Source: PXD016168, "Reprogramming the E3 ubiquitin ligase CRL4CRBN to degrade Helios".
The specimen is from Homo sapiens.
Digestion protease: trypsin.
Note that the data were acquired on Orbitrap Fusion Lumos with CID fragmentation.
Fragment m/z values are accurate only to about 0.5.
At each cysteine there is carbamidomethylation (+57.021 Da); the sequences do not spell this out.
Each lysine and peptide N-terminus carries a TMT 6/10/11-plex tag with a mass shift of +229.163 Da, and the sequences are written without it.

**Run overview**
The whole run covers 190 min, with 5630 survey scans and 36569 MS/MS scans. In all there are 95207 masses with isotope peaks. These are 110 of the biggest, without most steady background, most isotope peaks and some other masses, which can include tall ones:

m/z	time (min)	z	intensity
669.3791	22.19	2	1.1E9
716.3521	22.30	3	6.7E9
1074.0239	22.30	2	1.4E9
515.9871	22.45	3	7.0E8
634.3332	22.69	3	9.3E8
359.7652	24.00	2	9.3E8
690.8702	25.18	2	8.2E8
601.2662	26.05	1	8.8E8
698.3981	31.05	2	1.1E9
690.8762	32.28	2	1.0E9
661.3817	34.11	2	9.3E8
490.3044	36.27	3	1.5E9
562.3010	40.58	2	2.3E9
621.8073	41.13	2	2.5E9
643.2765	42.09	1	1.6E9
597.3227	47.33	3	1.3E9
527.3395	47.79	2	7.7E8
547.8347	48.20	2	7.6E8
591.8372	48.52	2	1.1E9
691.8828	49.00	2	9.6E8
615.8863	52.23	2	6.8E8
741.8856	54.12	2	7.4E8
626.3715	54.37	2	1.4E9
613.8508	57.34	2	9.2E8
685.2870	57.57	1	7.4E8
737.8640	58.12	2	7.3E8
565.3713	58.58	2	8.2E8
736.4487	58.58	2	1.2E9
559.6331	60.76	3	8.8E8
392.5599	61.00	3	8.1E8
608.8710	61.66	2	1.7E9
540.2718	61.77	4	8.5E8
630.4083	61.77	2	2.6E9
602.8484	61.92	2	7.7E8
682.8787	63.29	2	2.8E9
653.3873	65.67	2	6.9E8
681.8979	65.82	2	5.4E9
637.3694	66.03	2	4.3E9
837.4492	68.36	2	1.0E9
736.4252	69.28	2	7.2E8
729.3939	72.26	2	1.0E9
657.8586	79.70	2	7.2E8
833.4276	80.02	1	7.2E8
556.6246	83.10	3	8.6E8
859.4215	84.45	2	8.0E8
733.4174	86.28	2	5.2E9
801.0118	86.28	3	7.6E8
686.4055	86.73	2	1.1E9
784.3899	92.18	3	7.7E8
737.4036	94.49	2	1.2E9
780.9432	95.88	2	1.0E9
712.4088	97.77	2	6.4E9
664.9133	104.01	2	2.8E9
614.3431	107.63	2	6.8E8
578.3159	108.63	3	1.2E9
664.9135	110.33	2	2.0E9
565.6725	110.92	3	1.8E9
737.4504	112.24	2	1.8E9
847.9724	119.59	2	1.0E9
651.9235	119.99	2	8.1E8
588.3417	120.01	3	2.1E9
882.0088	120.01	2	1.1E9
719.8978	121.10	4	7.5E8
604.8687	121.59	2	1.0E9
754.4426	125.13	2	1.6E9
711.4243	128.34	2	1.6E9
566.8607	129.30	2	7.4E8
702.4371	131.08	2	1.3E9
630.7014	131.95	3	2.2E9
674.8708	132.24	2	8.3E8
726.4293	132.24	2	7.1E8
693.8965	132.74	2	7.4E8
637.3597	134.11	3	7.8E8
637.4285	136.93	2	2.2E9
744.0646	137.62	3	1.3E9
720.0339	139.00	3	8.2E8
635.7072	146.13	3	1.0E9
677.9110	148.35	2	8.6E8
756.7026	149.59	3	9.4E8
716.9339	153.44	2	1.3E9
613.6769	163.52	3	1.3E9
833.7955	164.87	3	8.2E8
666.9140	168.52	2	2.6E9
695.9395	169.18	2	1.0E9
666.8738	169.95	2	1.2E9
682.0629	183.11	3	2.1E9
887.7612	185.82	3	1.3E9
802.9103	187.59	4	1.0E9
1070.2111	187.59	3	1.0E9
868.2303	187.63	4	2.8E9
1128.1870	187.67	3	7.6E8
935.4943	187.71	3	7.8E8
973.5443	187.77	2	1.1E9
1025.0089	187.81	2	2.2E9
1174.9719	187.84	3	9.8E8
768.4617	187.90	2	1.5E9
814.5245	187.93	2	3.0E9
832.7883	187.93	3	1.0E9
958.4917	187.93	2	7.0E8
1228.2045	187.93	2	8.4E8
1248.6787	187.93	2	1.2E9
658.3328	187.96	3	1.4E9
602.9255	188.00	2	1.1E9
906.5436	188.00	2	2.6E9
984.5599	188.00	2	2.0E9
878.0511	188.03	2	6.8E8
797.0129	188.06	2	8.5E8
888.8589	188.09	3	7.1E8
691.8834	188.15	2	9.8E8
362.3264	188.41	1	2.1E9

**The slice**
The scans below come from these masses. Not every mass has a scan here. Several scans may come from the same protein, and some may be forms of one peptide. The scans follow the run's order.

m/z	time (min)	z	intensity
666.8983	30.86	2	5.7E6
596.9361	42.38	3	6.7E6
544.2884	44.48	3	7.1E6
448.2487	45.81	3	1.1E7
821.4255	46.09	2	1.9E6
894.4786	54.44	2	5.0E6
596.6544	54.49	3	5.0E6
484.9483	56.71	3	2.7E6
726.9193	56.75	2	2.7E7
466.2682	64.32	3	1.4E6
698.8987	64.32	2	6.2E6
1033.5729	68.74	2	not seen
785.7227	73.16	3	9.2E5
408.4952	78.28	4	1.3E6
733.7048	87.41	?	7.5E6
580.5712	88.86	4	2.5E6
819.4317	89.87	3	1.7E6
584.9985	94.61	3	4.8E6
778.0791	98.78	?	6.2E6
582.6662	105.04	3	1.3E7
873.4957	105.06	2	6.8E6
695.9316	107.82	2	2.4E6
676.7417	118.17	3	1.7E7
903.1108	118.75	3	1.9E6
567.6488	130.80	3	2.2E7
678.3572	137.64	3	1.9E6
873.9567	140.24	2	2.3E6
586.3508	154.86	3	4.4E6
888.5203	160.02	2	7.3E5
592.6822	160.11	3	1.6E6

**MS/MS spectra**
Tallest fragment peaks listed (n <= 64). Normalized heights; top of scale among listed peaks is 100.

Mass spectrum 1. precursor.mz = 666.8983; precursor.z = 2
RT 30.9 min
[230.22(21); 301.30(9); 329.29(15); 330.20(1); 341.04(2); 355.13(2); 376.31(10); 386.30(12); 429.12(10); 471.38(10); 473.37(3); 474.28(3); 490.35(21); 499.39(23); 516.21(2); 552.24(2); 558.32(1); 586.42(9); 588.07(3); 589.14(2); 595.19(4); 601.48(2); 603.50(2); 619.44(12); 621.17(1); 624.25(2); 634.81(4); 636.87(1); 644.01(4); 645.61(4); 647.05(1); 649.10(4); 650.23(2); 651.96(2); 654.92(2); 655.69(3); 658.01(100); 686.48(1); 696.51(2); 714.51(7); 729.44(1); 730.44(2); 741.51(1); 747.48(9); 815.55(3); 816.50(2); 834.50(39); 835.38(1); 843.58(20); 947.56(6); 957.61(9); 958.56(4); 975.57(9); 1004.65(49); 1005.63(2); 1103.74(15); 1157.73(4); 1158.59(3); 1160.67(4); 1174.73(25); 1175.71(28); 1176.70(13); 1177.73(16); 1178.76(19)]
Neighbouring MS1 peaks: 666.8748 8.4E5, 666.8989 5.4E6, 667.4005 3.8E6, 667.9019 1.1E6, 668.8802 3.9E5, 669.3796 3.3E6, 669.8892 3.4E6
Candidate peptides:
* VGISQENK, very high, 99%
Source protein: PSME3-interacting protein (PSME3IP1, Q9GZU8)
Annotated peaks:
658.01  p-H2O++
1004.65  y7
834.50  y5
499.39  b3
490.35  y2
843.58  b6
329.29  b1
386.30  b2
619.44  y3
471.38  a3
376.31  y1
747.48  y4
957.61  b7
301.30  a1
586.42  b4
714.51  b5
947.56  y6
958.56  b7 M+1
473.37  y2-NH3
815.55  a6
730.44  y4-NH3
601.48  y3-H2O
1005.63  y7 M+1
696.51  b5-H2O
835.38  y5 M+1
729.44  y4-H2O

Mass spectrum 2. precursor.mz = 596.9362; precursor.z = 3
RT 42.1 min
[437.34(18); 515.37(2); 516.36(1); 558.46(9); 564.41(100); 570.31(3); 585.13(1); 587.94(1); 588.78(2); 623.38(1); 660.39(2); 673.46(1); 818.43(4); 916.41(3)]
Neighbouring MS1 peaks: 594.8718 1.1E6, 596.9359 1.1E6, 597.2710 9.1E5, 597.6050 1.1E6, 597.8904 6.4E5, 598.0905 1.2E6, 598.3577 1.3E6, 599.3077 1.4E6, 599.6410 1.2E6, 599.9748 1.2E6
Candidate peptides: no confident match

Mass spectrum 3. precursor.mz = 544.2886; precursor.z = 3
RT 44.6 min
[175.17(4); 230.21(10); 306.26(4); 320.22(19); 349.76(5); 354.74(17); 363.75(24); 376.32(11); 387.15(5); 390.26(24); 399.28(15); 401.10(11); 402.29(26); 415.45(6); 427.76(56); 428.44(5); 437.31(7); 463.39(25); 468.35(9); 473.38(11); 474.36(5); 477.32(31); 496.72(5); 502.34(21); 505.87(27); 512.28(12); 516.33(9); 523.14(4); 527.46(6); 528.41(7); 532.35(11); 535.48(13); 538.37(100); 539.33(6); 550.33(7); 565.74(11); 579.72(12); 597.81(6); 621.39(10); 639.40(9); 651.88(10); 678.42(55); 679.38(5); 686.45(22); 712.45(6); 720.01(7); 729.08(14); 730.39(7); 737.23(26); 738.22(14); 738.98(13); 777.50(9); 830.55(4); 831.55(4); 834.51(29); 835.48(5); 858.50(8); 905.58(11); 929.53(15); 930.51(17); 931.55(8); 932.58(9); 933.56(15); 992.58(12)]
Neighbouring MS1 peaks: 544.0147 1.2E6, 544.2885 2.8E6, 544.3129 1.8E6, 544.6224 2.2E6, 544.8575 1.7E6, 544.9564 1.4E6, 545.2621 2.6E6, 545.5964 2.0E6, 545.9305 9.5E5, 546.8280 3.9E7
Candidate peptides:
* NSAHSAGVGAIFDR, very high, 99%
Source protein: Retinoic acid receptor RXR-beta (RXRB, P28702) (or a close relative)
Annotated peaks:
538.37  p-H2O+++
427.76  b7++
678.42  y6
477.32  b8++
834.51  y8
505.87  b9++
363.75  b5++
502.34  b3
320.22  b4++
399.28  b6++
729.08  b13++
992.58  y10
905.58  y9
401.10  y12+++
565.74  y11++
532.35  y4-H2O or b10-H2O++
621.39  y5
468.35  b8-H2O++
777.50  y7
639.40  b4
720.01  b13-H2O++
437.31  y3
550.33  y4
597.81  b11++
679.38  y6 M+1
835.48  y8 M+1
175.17  y1

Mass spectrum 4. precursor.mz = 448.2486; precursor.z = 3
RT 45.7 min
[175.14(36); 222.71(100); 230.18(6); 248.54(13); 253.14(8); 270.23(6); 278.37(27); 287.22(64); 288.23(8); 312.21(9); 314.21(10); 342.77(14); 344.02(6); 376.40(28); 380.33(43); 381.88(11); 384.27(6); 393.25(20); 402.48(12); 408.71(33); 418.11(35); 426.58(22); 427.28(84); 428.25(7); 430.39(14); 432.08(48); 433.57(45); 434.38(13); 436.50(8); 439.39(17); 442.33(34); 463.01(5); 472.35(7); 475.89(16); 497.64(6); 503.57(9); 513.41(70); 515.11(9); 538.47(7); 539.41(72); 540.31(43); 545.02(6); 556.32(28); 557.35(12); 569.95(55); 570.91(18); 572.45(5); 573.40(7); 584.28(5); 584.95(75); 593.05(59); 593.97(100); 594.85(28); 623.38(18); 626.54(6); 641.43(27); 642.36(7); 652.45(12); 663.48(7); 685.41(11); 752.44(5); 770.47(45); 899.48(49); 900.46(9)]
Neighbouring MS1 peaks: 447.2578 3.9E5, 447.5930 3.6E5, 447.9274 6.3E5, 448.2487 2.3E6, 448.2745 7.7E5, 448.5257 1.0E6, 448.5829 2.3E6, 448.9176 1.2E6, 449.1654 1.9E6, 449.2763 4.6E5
Candidate peptides:
* YFTEELRR, very high, 99%
Source protein: Cell division cycle-associated 7-like protein (CDCA7L, Q96GN5)
Annotated peaks:
222.71  y3++
584.95  b7++
287.22  y4++
899.48  b5
770.47  b4
175.14  y1
442.33  p-H2O+++
556.32  y4-NH3
641.43  b3
278.37  y4-H2O++
393.25  b1
623.38  b3-H2O
475.89  y7++
342.77  y5-H2O++
402.48  y6++
557.35  y4-NH3 M+1
685.41  y5-NH3
314.21  y2-NH3
900.46  b5 M+1
573.40  y4
642.36  b3 M+1
752.44  b4-H2O

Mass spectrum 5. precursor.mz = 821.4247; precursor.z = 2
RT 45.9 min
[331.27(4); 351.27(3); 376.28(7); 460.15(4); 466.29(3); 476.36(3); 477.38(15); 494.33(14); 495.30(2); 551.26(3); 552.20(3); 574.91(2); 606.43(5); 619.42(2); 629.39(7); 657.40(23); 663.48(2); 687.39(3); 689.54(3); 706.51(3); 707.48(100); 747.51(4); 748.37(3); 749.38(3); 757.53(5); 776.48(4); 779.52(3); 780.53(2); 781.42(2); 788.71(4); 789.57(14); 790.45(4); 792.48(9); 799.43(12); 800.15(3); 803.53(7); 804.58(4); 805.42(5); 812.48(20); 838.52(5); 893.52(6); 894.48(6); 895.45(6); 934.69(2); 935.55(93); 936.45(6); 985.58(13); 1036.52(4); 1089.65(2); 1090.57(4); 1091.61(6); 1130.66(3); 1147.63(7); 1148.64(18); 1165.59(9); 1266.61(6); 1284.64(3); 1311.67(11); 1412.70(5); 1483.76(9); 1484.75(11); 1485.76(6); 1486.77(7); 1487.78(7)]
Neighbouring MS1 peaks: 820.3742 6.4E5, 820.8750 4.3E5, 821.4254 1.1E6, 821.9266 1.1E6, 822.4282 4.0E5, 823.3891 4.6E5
Candidate peptides:
* TYYYN[Deamidated]TETK, very high, 99%
Source protein: Pre-mRNA-processing factor 40 homolog A (PRPF40A, O75400)
Annotated peaks:
707.48  y4
935.55  b5
657.40  b3
812.48  p-H2O++
1148.64  y7
477.38  y2
494.33  b2
985.58  y6
1311.67  y8
1165.59  b7
792.48  a4
376.28  y1
629.39  a3
1147.63  b7-H2O
1266.61  b8
936.45  b5 M+1
606.43  y3
805.42  y5-NH3
331.27  b1
1036.52  b6
466.29  a2
1130.66  y7-H2O
476.36  b2-H2O
689.54  y4-H2O
574.91  y7++
495.30  b2 M+1

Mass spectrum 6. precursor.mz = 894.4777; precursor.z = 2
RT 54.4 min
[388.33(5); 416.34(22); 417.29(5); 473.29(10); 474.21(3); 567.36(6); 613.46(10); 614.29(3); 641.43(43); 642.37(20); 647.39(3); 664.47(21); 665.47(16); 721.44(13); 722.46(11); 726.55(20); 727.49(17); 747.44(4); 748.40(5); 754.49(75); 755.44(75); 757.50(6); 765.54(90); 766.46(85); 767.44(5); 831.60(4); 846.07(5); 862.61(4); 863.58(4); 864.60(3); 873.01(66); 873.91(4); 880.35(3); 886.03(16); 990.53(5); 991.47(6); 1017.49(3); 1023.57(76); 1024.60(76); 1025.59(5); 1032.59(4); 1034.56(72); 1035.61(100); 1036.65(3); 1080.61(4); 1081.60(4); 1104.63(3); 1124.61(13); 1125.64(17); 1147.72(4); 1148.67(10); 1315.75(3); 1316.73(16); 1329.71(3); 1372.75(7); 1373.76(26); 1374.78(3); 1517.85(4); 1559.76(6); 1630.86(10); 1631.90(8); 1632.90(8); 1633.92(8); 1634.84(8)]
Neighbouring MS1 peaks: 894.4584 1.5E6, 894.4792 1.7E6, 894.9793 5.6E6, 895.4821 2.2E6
Candidate peptides:
* GEGPAIPGDTPPPTPR, very high, 99%
Source protein: Liprin-alpha-3 (PPFIA3, O75145)
Annotated peaks:
765.54  y7
1023.57  b9
754.49  b6
1034.56  y10
641.43  b5
416.34  b2
664.47  y6
726.55  a6
642.37  b5 M+1
1124.61  b10
473.29  b3
613.46  a5
1372.75  y14
567.36  y5
388.33  a2
748.40  y7-NH3
417.29  b2 M+1
1147.72  y11
862.61  y8-H2O
747.44  y7-H2O
647.39  y6-NH3
1017.49  y10-NH3
474.21  b3 M+1
1315.75  y13

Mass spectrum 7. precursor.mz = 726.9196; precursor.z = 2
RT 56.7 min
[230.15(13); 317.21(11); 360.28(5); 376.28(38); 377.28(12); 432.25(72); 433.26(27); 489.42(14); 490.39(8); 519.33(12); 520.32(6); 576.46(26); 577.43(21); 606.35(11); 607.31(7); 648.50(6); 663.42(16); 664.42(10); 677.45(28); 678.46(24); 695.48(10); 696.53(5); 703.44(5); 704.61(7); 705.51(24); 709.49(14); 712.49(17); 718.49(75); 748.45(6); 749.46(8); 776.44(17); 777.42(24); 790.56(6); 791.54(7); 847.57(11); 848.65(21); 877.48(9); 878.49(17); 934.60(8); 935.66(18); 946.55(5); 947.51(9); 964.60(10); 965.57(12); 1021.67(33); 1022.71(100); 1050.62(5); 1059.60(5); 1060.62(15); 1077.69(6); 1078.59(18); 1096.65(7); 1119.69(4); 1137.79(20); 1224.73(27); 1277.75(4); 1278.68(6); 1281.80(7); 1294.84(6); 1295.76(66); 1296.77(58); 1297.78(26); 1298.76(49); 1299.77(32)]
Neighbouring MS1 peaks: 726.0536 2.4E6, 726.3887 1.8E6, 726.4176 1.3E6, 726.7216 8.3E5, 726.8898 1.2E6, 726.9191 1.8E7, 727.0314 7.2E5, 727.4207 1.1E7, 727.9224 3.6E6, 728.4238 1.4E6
Candidate peptides:
* SDSSGLTSLK, very high, 99%
Source protein: Nucleolar protein 8 (NOL8, Q76FK4)
Annotated peaks:
432.25  b2
376.28  y1
1021.67  y8
677.45  y4
433.26  b2 M+1
576.46  y3
776.44  b6
663.42  b5
489.42  y2
377.28  y1 M+1
519.33  b3
317.21  b1
606.35  b4
847.57  y6
964.60  b8
877.48  b7
934.60  y7
748.45  a6
1077.69  b9
790.56  y5
946.55  b8-H2O
1059.60  b9-H2O
1119.69  y9-NH3

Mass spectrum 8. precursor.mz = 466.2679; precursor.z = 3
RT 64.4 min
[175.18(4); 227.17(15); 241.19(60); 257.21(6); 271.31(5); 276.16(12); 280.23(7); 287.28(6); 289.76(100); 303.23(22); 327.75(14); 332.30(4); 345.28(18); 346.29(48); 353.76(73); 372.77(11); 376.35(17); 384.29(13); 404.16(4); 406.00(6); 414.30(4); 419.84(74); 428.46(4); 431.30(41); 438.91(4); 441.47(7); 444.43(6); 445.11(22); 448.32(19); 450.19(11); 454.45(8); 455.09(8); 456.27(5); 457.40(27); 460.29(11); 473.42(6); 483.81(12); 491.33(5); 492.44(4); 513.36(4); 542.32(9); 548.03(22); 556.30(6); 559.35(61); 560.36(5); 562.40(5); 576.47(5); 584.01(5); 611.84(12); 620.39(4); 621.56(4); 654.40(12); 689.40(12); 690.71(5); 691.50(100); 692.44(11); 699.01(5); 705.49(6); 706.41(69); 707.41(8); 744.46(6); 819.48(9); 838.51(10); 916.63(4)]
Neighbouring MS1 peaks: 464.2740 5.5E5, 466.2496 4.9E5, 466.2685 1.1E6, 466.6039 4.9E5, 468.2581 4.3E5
Candidate peptides:
* GPPPLFQQQR, very high, 99%
Source protein: 5'-3' exoribonuclease 2 (XRN2, Q9H0D6)
Annotated peaks:
289.76  b4++
691.50  b5
419.84  b6++
353.76  y5++
706.41  y5
559.35  y4
241.19  b3++
346.29  b5++
431.30  y3
303.23  y2
548.03  b8++
384.29  b2
689.40  y5-NH3
483.81  b7++
611.84  b9++
460.29  p-H2O+++
692.44  b5 M+1
838.51  b6
542.32  y4-NH3
819.48  y6
707.41  y5 M+1
280.23  y4++
287.28  b1
414.30  y3-NH3
175.18  y1
916.63  y7

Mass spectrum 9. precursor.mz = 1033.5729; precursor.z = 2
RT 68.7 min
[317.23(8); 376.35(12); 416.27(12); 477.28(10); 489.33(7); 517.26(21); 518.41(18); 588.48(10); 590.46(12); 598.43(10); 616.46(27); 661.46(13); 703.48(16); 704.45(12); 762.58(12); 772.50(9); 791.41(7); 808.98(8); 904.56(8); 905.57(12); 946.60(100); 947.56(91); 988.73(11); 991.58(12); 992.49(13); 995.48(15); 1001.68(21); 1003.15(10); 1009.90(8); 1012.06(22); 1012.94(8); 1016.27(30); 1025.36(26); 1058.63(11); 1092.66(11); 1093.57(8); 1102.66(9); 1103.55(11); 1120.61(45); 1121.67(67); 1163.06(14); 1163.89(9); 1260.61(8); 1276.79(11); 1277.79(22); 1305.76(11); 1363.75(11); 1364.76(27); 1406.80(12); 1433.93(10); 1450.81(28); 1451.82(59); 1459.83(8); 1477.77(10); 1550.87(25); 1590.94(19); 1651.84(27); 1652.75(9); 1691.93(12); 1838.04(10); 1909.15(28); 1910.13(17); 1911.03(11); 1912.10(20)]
Candidate peptides:
* SVTVSSNSEPSTALTK, very high, 99%
Source protein: FYVE, RhoGEF and PH domain-containing protein 6 (FGD6, Q6ZV73)
Annotated peaks:
946.60  y7
1120.61  b9
1450.81  y12
616.46  b4
517.26  b3
703.48  b5
661.46  y4
762.58  y5
991.58  b8
416.27  b2
376.35  y1
590.46  y3
1276.79  y10
1363.75  y11
1092.66  a9
1058.63  y8-NH3
1103.55  b9-NH3
598.43  b4-H2O
588.48  a4
477.28  y2
772.50  b6-H2O
1102.66  b9-H2O
904.56  b7
317.23  b1
1459.83  b13-NH3
489.33  a3

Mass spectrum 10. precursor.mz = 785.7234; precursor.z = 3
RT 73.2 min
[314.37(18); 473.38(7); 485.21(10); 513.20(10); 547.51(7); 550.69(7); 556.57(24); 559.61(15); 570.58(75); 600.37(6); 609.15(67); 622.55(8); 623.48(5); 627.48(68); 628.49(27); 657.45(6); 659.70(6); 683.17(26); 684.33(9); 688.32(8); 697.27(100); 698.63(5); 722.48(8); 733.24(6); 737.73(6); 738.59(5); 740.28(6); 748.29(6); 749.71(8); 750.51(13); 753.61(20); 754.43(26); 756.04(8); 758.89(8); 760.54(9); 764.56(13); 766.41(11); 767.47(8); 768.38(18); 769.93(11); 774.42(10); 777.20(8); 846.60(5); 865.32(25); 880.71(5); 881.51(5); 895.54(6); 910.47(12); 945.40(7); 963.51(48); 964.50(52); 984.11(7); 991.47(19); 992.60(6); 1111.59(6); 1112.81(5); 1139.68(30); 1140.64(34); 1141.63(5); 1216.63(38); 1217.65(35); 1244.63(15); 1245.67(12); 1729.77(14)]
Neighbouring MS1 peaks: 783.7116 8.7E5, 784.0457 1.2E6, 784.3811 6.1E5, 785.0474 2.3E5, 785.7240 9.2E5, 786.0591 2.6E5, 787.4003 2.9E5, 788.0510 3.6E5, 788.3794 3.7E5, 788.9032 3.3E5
Candidate peptides: unassigned

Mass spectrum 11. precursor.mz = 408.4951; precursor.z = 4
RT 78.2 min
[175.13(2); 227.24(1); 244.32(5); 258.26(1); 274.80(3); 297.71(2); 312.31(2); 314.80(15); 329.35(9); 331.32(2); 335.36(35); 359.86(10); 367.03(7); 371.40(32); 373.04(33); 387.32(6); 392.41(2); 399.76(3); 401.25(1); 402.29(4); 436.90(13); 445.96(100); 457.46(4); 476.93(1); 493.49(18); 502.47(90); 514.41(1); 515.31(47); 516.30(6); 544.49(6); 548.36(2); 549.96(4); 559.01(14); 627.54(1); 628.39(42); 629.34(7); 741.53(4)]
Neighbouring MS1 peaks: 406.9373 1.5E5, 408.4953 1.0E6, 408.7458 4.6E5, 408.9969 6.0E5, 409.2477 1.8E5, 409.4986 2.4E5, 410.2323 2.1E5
Candidate peptides:
* DGILLATGLHVHR, very high, 99%
Source protein: Retinoic acid receptor RXR-beta (RXRB, P28702) (or a close relative)
Annotated peaks:
445.96  y8++
502.47  y9++
515.31  b3
628.39  b4
335.36  y9+++
373.04  y10+++
371.40  b5++
493.49  y9-H2O++
314.80  b4++
559.01  y10++
436.90  y8-H2O++
359.86  y6++
329.35  y9-H2O+++
629.34  b4 M+1
516.30  b3 M+1
402.29  b2
457.46  b7++
741.53  b5
549.96  y10-H2O++
274.80  y4++
297.71  y8+++
548.36  y4

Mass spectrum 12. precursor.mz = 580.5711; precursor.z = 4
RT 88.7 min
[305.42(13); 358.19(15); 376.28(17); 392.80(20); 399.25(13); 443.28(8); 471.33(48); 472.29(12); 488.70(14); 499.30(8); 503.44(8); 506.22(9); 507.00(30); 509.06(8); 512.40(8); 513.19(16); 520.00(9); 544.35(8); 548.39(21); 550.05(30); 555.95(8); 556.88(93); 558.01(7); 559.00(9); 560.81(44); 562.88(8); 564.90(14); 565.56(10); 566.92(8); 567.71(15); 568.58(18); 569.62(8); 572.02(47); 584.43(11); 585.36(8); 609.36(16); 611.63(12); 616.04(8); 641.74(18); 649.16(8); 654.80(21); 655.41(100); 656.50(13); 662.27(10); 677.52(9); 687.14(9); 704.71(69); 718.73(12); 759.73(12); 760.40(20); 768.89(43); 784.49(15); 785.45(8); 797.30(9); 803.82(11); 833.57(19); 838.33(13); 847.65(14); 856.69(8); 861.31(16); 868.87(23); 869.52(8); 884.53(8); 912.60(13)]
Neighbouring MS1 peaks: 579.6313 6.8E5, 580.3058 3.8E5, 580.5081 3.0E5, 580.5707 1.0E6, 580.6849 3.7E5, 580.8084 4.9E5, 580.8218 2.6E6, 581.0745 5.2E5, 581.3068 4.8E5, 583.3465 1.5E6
Candidate peptides:
* QLLAEQVSSHITSSPLHSR, very high, 99%
Source protein: Syntaxin-16 (STX16, O14662)
Annotated peaks:
655.41  b4
704.71  y13++
471.33  b2
768.89  b12++ or y14++
654.80  y12++ or y18+++
609.36  y5
784.49  b5
358.19  b1
656.50  b4 M+1
399.25  y3
912.60  b6
472.29  b2 M+1
584.43  b3
512.40  y4
785.45  b5 M+1
884.53  y8 or a6
555.95  y15+++
499.30  y9++

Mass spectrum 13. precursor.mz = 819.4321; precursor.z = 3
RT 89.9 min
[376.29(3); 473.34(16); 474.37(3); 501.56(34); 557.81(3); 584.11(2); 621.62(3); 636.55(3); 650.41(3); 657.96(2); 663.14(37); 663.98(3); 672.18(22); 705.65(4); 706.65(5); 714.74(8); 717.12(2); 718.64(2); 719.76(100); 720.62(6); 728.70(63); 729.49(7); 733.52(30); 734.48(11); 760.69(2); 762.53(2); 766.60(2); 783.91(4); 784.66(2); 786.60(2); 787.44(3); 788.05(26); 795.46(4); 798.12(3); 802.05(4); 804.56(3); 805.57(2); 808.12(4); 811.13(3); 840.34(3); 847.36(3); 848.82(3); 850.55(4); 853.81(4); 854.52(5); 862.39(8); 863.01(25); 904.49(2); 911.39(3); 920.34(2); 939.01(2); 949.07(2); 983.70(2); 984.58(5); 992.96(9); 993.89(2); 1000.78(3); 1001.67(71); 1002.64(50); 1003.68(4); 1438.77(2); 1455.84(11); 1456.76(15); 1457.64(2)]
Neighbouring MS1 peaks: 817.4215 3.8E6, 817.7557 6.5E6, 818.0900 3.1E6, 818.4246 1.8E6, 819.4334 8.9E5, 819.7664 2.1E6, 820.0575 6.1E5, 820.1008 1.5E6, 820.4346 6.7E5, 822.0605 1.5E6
Candidate peptides:
* APHAMISSCGTIPGNPYPK, very high, 99%
Source protein: Proline and serine-rich protein 1 (PROSER1, Q86XN7)
Annotated peaks:
719.76  y18+++ or b12-H2O++
1001.67  y7
728.70  b12++
1002.64  y7 M+1
663.14  b11-H2O++
501.56  y7++
733.52  y4
672.18  b11++
473.34  y2
734.48  y4 M+1
1455.84  b12
992.96  b17++
984.58  y7-NH3
850.55  b6
621.62  b10++
474.37  y2 M+1
376.29  y1
636.55  y3

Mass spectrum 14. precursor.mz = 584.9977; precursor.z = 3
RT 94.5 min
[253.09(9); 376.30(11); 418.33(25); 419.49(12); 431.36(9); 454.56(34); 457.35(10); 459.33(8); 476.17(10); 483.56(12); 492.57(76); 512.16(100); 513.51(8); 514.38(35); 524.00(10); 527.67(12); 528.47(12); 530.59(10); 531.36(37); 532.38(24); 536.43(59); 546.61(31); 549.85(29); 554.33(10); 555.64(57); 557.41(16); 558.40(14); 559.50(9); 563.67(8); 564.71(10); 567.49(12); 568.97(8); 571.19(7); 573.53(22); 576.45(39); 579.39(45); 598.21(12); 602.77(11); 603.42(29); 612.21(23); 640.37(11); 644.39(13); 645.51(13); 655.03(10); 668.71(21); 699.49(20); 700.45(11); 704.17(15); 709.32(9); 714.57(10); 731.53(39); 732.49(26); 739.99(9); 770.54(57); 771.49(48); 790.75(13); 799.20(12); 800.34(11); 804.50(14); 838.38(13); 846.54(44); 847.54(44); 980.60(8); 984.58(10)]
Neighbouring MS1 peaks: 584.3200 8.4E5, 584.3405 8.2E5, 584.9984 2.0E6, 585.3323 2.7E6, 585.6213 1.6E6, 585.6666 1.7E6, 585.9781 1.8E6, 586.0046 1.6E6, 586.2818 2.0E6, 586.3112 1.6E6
Candidate peptides:
* VQELAHDSLIAATR, very high, 99%
Source protein: Zinc finger protein 410 (ZNF410, Q86VK4)
Annotated peaks:
512.16  b7++
492.57  y9++
555.64  b8++
770.54  b5
579.39  p-H2O+++
846.54  y8
731.53  y7
531.36  y5
514.38  y5-NH3
454.56  b6++
418.33  y4
612.21  b9++
668.71  b10++
699.49  b4
704.17  b11++ or y13-H2O++
644.39  y6
700.45  b4 M+1
457.35  b2
513.51  y5-H2O

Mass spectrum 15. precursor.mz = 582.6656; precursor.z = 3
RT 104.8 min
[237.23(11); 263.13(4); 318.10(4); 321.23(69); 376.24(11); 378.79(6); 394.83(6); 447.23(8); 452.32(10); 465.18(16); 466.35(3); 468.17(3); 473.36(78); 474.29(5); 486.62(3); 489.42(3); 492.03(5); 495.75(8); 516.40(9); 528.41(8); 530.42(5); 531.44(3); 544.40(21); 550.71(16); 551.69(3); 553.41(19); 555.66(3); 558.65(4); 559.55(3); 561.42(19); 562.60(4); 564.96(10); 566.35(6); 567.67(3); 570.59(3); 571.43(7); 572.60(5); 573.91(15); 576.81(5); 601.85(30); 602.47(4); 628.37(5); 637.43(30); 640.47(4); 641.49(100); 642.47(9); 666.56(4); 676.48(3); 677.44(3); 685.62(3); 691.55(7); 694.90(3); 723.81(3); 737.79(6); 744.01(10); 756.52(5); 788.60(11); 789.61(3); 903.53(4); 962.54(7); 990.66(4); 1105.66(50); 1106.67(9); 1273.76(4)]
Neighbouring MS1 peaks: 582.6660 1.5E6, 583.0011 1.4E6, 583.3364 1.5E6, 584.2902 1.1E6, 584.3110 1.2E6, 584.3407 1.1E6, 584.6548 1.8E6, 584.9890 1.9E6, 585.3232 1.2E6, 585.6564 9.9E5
Candidate peptides:
* AQVIFDSDPAPK, very high, 99%
Source protein: RNA polymerase II-associated factor 1 homolog (PAF1, Q8N7H5)
Annotated peaks:
641.49  y4 or b4
473.36  y2
321.23  y4++ or b4++
1105.66  y8 or b8
601.85  b9++
637.43  b10++
544.40  y3
553.41  y8++ or b8++
376.24  y1
788.60  b5
237.23  y2++
452.32  b6++
528.41  b3
378.79  y5++
474.29  y2 M+1
628.37  b10-H2O++
756.52  y5
1273.76  b10
990.66  b7
903.53  b6
789.61  b5 M+1

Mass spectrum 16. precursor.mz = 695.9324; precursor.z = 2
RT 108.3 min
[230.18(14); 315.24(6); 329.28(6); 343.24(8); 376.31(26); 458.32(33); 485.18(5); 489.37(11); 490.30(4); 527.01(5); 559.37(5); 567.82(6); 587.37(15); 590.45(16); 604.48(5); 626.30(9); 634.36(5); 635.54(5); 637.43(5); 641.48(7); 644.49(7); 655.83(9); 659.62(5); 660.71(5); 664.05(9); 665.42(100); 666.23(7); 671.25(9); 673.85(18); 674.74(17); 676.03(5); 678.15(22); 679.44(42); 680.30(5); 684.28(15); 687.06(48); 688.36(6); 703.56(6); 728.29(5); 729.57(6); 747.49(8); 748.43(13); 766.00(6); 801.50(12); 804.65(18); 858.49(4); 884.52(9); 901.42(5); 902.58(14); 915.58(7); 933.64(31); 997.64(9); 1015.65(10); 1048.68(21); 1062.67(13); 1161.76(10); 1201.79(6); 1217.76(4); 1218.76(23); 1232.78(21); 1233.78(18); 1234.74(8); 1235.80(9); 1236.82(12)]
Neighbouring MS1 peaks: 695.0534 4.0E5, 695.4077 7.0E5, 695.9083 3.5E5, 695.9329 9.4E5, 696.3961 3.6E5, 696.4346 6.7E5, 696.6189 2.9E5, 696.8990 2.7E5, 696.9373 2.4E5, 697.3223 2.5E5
Candidate peptides:
* IDETLTIK, very high, 99%
Source protein: FYVE, RhoGEF and PH domain-containing protein 6 (FGD6, Q6ZV73)
Annotated peaks:
687.06  p-H2O++
458.32  b2
933.64  y6
376.31  y1
1048.68  y7
804.65  y5
590.45  y3
587.37  b3
902.58  b6
801.50  b5
489.37  y2
1015.65  b7
997.64  b7-H2O
884.52  b6-H2O
343.24  b1
915.58  y6-H2O
688.36  b4
703.56  y4
315.24  a1
559.37  a3
490.30  y2 M+1

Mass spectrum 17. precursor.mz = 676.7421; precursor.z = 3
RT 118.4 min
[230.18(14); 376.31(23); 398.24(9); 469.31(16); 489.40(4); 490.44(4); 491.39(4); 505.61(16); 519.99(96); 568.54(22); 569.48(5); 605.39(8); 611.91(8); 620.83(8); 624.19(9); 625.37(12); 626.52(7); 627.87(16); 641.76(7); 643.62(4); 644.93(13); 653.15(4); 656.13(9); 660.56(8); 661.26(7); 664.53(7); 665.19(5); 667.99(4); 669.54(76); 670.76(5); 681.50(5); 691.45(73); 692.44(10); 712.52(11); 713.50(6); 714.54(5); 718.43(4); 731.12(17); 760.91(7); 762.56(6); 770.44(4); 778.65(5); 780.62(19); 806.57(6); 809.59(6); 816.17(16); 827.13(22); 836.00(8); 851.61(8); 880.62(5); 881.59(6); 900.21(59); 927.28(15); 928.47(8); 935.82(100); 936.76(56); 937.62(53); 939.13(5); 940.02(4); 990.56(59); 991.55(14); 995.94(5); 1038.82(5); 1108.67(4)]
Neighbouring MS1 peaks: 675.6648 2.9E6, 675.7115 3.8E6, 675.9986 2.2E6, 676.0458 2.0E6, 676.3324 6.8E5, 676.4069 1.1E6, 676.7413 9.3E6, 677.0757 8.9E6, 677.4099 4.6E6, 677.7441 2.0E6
Candidate peptides:
* PAAVLKPSDWEK, very high, 99%
Source protein: 5'-3' exoribonuclease 2 (XRN2, Q9H0D6)
Annotated peaks:
519.99  b6++
669.54  b9++
691.45  y3
990.56  y6
376.31  y1
568.54  b7++ or b4
827.13  b11++
780.62  y9++
731.12  y8++
469.31  b3
816.17  y10++
991.55  y6 M+1
692.44  y3 M+1
398.24  b2
660.56  b9-H2O++
851.61  y11++
611.91  b8++
762.56  b10++
806.57  y4
681.50  b5
1038.82  b6

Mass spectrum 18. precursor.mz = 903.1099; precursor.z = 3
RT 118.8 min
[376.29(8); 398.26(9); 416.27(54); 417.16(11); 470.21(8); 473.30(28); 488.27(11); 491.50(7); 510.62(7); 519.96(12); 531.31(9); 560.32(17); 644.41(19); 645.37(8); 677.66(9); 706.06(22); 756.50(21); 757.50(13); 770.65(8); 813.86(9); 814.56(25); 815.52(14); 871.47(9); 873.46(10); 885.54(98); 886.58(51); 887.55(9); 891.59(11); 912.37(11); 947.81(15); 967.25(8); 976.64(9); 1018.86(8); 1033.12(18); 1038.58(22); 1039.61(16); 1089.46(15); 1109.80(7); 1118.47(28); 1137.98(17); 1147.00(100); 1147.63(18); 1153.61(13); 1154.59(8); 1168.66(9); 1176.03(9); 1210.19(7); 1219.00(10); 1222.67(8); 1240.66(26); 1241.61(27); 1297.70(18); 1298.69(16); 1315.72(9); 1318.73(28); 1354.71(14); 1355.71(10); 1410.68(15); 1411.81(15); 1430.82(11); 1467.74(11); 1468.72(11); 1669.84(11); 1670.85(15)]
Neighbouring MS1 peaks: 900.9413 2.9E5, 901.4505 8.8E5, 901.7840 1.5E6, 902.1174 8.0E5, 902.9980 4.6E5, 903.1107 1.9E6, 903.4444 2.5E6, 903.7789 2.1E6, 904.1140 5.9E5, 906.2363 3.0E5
Candidate peptides:
* QDSPVEPWEGISDHSGIIDGSPR, very high, 99%
Source protein: Protein associated with UVRAG as autophagy enhancer (RUBCNL, Q9H714)
Annotated peaks:
1147.00  b19++
885.54  b6
416.27  y4
886.58  b6 M+1
1118.47  y21++
473.30  b2
1240.66  y12
814.56  y8
706.06  y14++
1038.58  y10
756.50  b5
644.41  y6
1297.70  b9
560.32  b3
1298.69  b9 M+1
1039.61  y10 M+1
947.81  b15++
1411.81  y14 M+1
1410.68  y14
815.52  y8 M+1
1354.71  b10
757.50  y7
1153.61  y11
519.96  y10++
1468.72  b11 M+1
417.16  y4 M+1
912.37  y17++
1669.84  b13
1467.74  b11
1355.71  b10 M+1
1168.66  b8
677.66  y13++
976.64  y18++
1176.03  y22++
398.26  y4-H2O
531.31  y5
1154.59  y11 M+1
1222.67  y12-H2O
770.65  y15++
645.37  y6 M+1
1109.80  y21-NH3++

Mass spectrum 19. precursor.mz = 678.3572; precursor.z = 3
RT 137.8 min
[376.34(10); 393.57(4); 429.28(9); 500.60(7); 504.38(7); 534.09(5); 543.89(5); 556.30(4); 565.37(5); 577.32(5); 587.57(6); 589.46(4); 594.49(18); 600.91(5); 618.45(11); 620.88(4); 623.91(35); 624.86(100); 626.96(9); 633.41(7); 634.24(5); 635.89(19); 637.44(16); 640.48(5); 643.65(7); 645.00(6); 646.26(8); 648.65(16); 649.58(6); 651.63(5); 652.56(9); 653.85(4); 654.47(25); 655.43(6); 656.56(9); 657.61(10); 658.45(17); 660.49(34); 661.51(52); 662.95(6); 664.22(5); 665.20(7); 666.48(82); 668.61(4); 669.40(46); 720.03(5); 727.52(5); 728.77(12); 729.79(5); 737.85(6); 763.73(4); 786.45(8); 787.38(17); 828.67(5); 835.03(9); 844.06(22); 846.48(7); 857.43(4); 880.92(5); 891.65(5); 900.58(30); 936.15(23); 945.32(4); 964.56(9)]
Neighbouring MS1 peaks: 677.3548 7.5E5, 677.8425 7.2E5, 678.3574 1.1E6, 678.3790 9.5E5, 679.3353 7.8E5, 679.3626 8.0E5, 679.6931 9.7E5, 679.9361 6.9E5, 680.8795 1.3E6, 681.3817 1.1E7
Candidate peptides:
* AQDIEAGDGTTSVVIIAGS, high, 90%
Source protein: T-complex protein 1 subunit delta (CCT4, P50991)
Annotated peaks:
900.58  b16++
936.15  b17++
844.06  b15++
635.89  b11-H2O++
594.49  b10++
658.45  y7
787.38  b14++
835.03  b15-H2O++
964.56  b18++
429.28  b2
786.45  b5
846.48  y9
857.43  b6

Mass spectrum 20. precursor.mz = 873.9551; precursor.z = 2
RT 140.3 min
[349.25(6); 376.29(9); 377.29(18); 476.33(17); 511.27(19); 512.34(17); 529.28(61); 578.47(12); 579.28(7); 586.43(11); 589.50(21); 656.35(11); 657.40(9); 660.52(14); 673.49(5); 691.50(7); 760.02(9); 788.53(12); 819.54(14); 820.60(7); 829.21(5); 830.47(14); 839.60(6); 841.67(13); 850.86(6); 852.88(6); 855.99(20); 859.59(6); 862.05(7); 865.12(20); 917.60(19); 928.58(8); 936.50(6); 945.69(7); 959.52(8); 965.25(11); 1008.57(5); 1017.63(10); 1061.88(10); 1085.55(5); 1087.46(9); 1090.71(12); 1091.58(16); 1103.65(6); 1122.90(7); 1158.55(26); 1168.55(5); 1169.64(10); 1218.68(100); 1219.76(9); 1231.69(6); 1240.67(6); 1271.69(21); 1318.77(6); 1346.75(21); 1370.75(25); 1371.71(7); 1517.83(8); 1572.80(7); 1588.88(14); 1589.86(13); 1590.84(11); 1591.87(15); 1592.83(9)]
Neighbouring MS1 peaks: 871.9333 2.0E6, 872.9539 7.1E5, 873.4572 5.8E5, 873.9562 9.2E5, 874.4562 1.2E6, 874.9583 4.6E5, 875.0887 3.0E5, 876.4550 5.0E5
Candidate peptides:
* FVLAQEWDQPER, very high, 99%
Source protein: Integral membrane protein DGCR2/IDD (DGCR2, P98153)
Annotated peaks:
1218.68  b8
529.28  y4
1158.55  y9
1370.75  y11
1346.75  b9
1271.69  y10
589.50  b3
865.12  p-H2O++
511.27  y4-H2O
917.60  b6
377.29  b1
476.33  b2
660.52  b4
830.47  y6
788.53  b5
1219.76  b8 M+1
1087.46  y8
959.52  y7
1572.80  b11
1371.71  y11 M+1
349.25  a1
1318.77  a9
1103.65  b7
1085.55  b7-H2O

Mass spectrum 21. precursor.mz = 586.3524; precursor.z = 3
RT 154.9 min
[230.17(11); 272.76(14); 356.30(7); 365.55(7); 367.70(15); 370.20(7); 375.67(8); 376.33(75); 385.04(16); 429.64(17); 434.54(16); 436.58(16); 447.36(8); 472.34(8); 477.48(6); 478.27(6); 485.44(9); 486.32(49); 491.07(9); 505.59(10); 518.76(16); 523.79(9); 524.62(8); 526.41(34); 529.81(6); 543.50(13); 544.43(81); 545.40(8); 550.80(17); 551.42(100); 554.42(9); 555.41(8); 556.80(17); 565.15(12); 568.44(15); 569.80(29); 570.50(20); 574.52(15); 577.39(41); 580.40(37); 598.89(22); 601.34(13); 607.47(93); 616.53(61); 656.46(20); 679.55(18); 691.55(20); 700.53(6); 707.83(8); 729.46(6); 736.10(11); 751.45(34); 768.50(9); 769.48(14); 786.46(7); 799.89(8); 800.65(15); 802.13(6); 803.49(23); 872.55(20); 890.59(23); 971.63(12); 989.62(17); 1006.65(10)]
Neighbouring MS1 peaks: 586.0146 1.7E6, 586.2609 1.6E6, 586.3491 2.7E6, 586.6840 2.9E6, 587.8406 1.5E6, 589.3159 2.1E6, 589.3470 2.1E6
Candidate peptides: no confident match

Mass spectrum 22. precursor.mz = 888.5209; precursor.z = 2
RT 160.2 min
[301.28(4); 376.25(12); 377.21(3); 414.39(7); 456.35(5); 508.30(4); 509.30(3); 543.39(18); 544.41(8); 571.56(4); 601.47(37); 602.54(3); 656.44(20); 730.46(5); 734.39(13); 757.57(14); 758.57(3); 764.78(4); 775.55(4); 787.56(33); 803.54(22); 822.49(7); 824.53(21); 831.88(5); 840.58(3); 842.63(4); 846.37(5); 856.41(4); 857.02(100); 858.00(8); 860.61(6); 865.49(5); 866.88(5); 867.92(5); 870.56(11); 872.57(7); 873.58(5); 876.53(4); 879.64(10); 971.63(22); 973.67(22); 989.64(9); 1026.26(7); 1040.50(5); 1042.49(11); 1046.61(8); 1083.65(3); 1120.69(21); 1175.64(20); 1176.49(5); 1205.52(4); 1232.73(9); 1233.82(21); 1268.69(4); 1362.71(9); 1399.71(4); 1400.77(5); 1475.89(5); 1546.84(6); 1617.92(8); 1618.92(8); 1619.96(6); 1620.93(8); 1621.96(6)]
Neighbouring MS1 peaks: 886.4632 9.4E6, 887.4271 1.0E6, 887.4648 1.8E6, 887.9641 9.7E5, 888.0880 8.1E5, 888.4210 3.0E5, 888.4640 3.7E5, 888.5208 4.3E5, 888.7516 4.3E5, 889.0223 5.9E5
Candidate peptides:
* AIELFSVGQ[Deamidated]GPAK, very high, 99%
Source protein: Glycylpeptide N-tetradecanoyltransferase 1 (NMT1, P30419)
Annotated peaks:
601.47  y4
787.56  y6
803.54  b5
971.63  b7-H2O
973.67  y8
1120.69  y9
1233.82  y10
656.44  b4
1175.64  b9
543.39  b3
376.25  y1
879.64  p-H2O++
1232.73  b10
989.64  b7
1362.71  y11
544.41  y3
1046.61  b8
414.39  b2
872.57  b6-H2O
1400.77  b12
730.46  y5
1176.49  b9 M+1
1475.89  y12
301.28  b1
775.55  a5
377.21  y1 M+1
602.54  y4 M+1

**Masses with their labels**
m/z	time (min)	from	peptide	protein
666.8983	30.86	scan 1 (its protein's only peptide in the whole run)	VGISQENK	PSME3IP1 (rests on one peptide)
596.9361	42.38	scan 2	unknown	-
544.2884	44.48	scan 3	NSAHSAGVGAIFDR	RXRB (or a close relative)
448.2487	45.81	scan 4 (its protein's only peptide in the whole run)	YFTEELRR	CDCA7L (rests on one peptide)
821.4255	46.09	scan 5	TYYYN[Deamidated]TETK	PRPF40A
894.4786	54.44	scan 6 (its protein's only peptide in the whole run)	GEGPAIPGDTPPPTPR	PPFIA3 (rests on one peptide)
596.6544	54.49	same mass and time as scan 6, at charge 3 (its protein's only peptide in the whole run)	GEGPAIPGDTPPPTPR	PPFIA3 (rests on one peptide)
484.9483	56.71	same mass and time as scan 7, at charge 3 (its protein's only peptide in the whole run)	SDSSGLTSLK	NOL8 (rests on one peptide)
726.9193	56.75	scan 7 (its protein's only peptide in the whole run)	SDSSGLTSLK	NOL8 (rests on one peptide)
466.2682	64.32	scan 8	GPPPLFQQQR	XRN2
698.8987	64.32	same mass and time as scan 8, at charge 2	GPPPLFQQQR	XRN2
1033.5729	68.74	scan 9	SVTVSSNSEPSTALTK	FGD6
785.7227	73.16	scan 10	unknown	-
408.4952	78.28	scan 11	DGILLATGLHVHR	RXRB (or a close relative)
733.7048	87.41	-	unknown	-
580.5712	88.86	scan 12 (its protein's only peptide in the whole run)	QLLAEQVSSHITSSPLHSR	STX16 (rests on one peptide)
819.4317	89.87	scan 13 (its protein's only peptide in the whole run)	APHAMISSCGTIPGNPYPK	PROSER1 (rests on one peptide)
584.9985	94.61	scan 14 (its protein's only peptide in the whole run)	VQELAHDSLIAATR	ZNF410 (rests on one peptide)
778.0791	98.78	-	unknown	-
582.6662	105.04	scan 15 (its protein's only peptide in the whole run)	AQVIFDSDPAPK	PAF1 (rests on one peptide)
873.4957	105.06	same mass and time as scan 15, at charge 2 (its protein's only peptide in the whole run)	AQVIFDSDPAPK	PAF1 (rests on one peptide)
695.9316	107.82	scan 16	IDETLTIK	FGD6
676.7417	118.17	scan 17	PAAVLKPSDWEK	XRN2
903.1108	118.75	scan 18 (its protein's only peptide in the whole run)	QDSPVEPWEGISDHSGIIDGSPR	RUBCNL (rests on one peptide)
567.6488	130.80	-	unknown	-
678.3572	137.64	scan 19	AQDIEAGDGTTSVVIIAGS	CCT4
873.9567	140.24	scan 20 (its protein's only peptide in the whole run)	FVLAQEWDQPER	DGCR2 (rests on one peptide)
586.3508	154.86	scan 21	unknown	-
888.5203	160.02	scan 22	AIELFSVGQ[Deamidated]GPAK	NMT1
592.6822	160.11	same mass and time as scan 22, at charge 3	AIELFSVGQ[Deamidated]GPAK	NMT1

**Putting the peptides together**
- Scans 3 and 11: 2 peptides of Retinoic acid receptor RXR-beta (RXRB, P28702). These scans cover residues 393-419 of its 533 residues. Each could also come from a close relative.
- Scans 8 and 17: 2 peptides of 5'-3' exoribonuclease 2 (XRN2, Q9H0D6). These scans cover residues 777-788 and 871-880 of its 950 residues.
- Scans 9 and 16: 2 peptides of FYVE, RhoGEF and PH domain-containing protein 6 (FGD6, Q6ZV73). These scans cover residues 147-154 and 585-600 of its 1430 residues.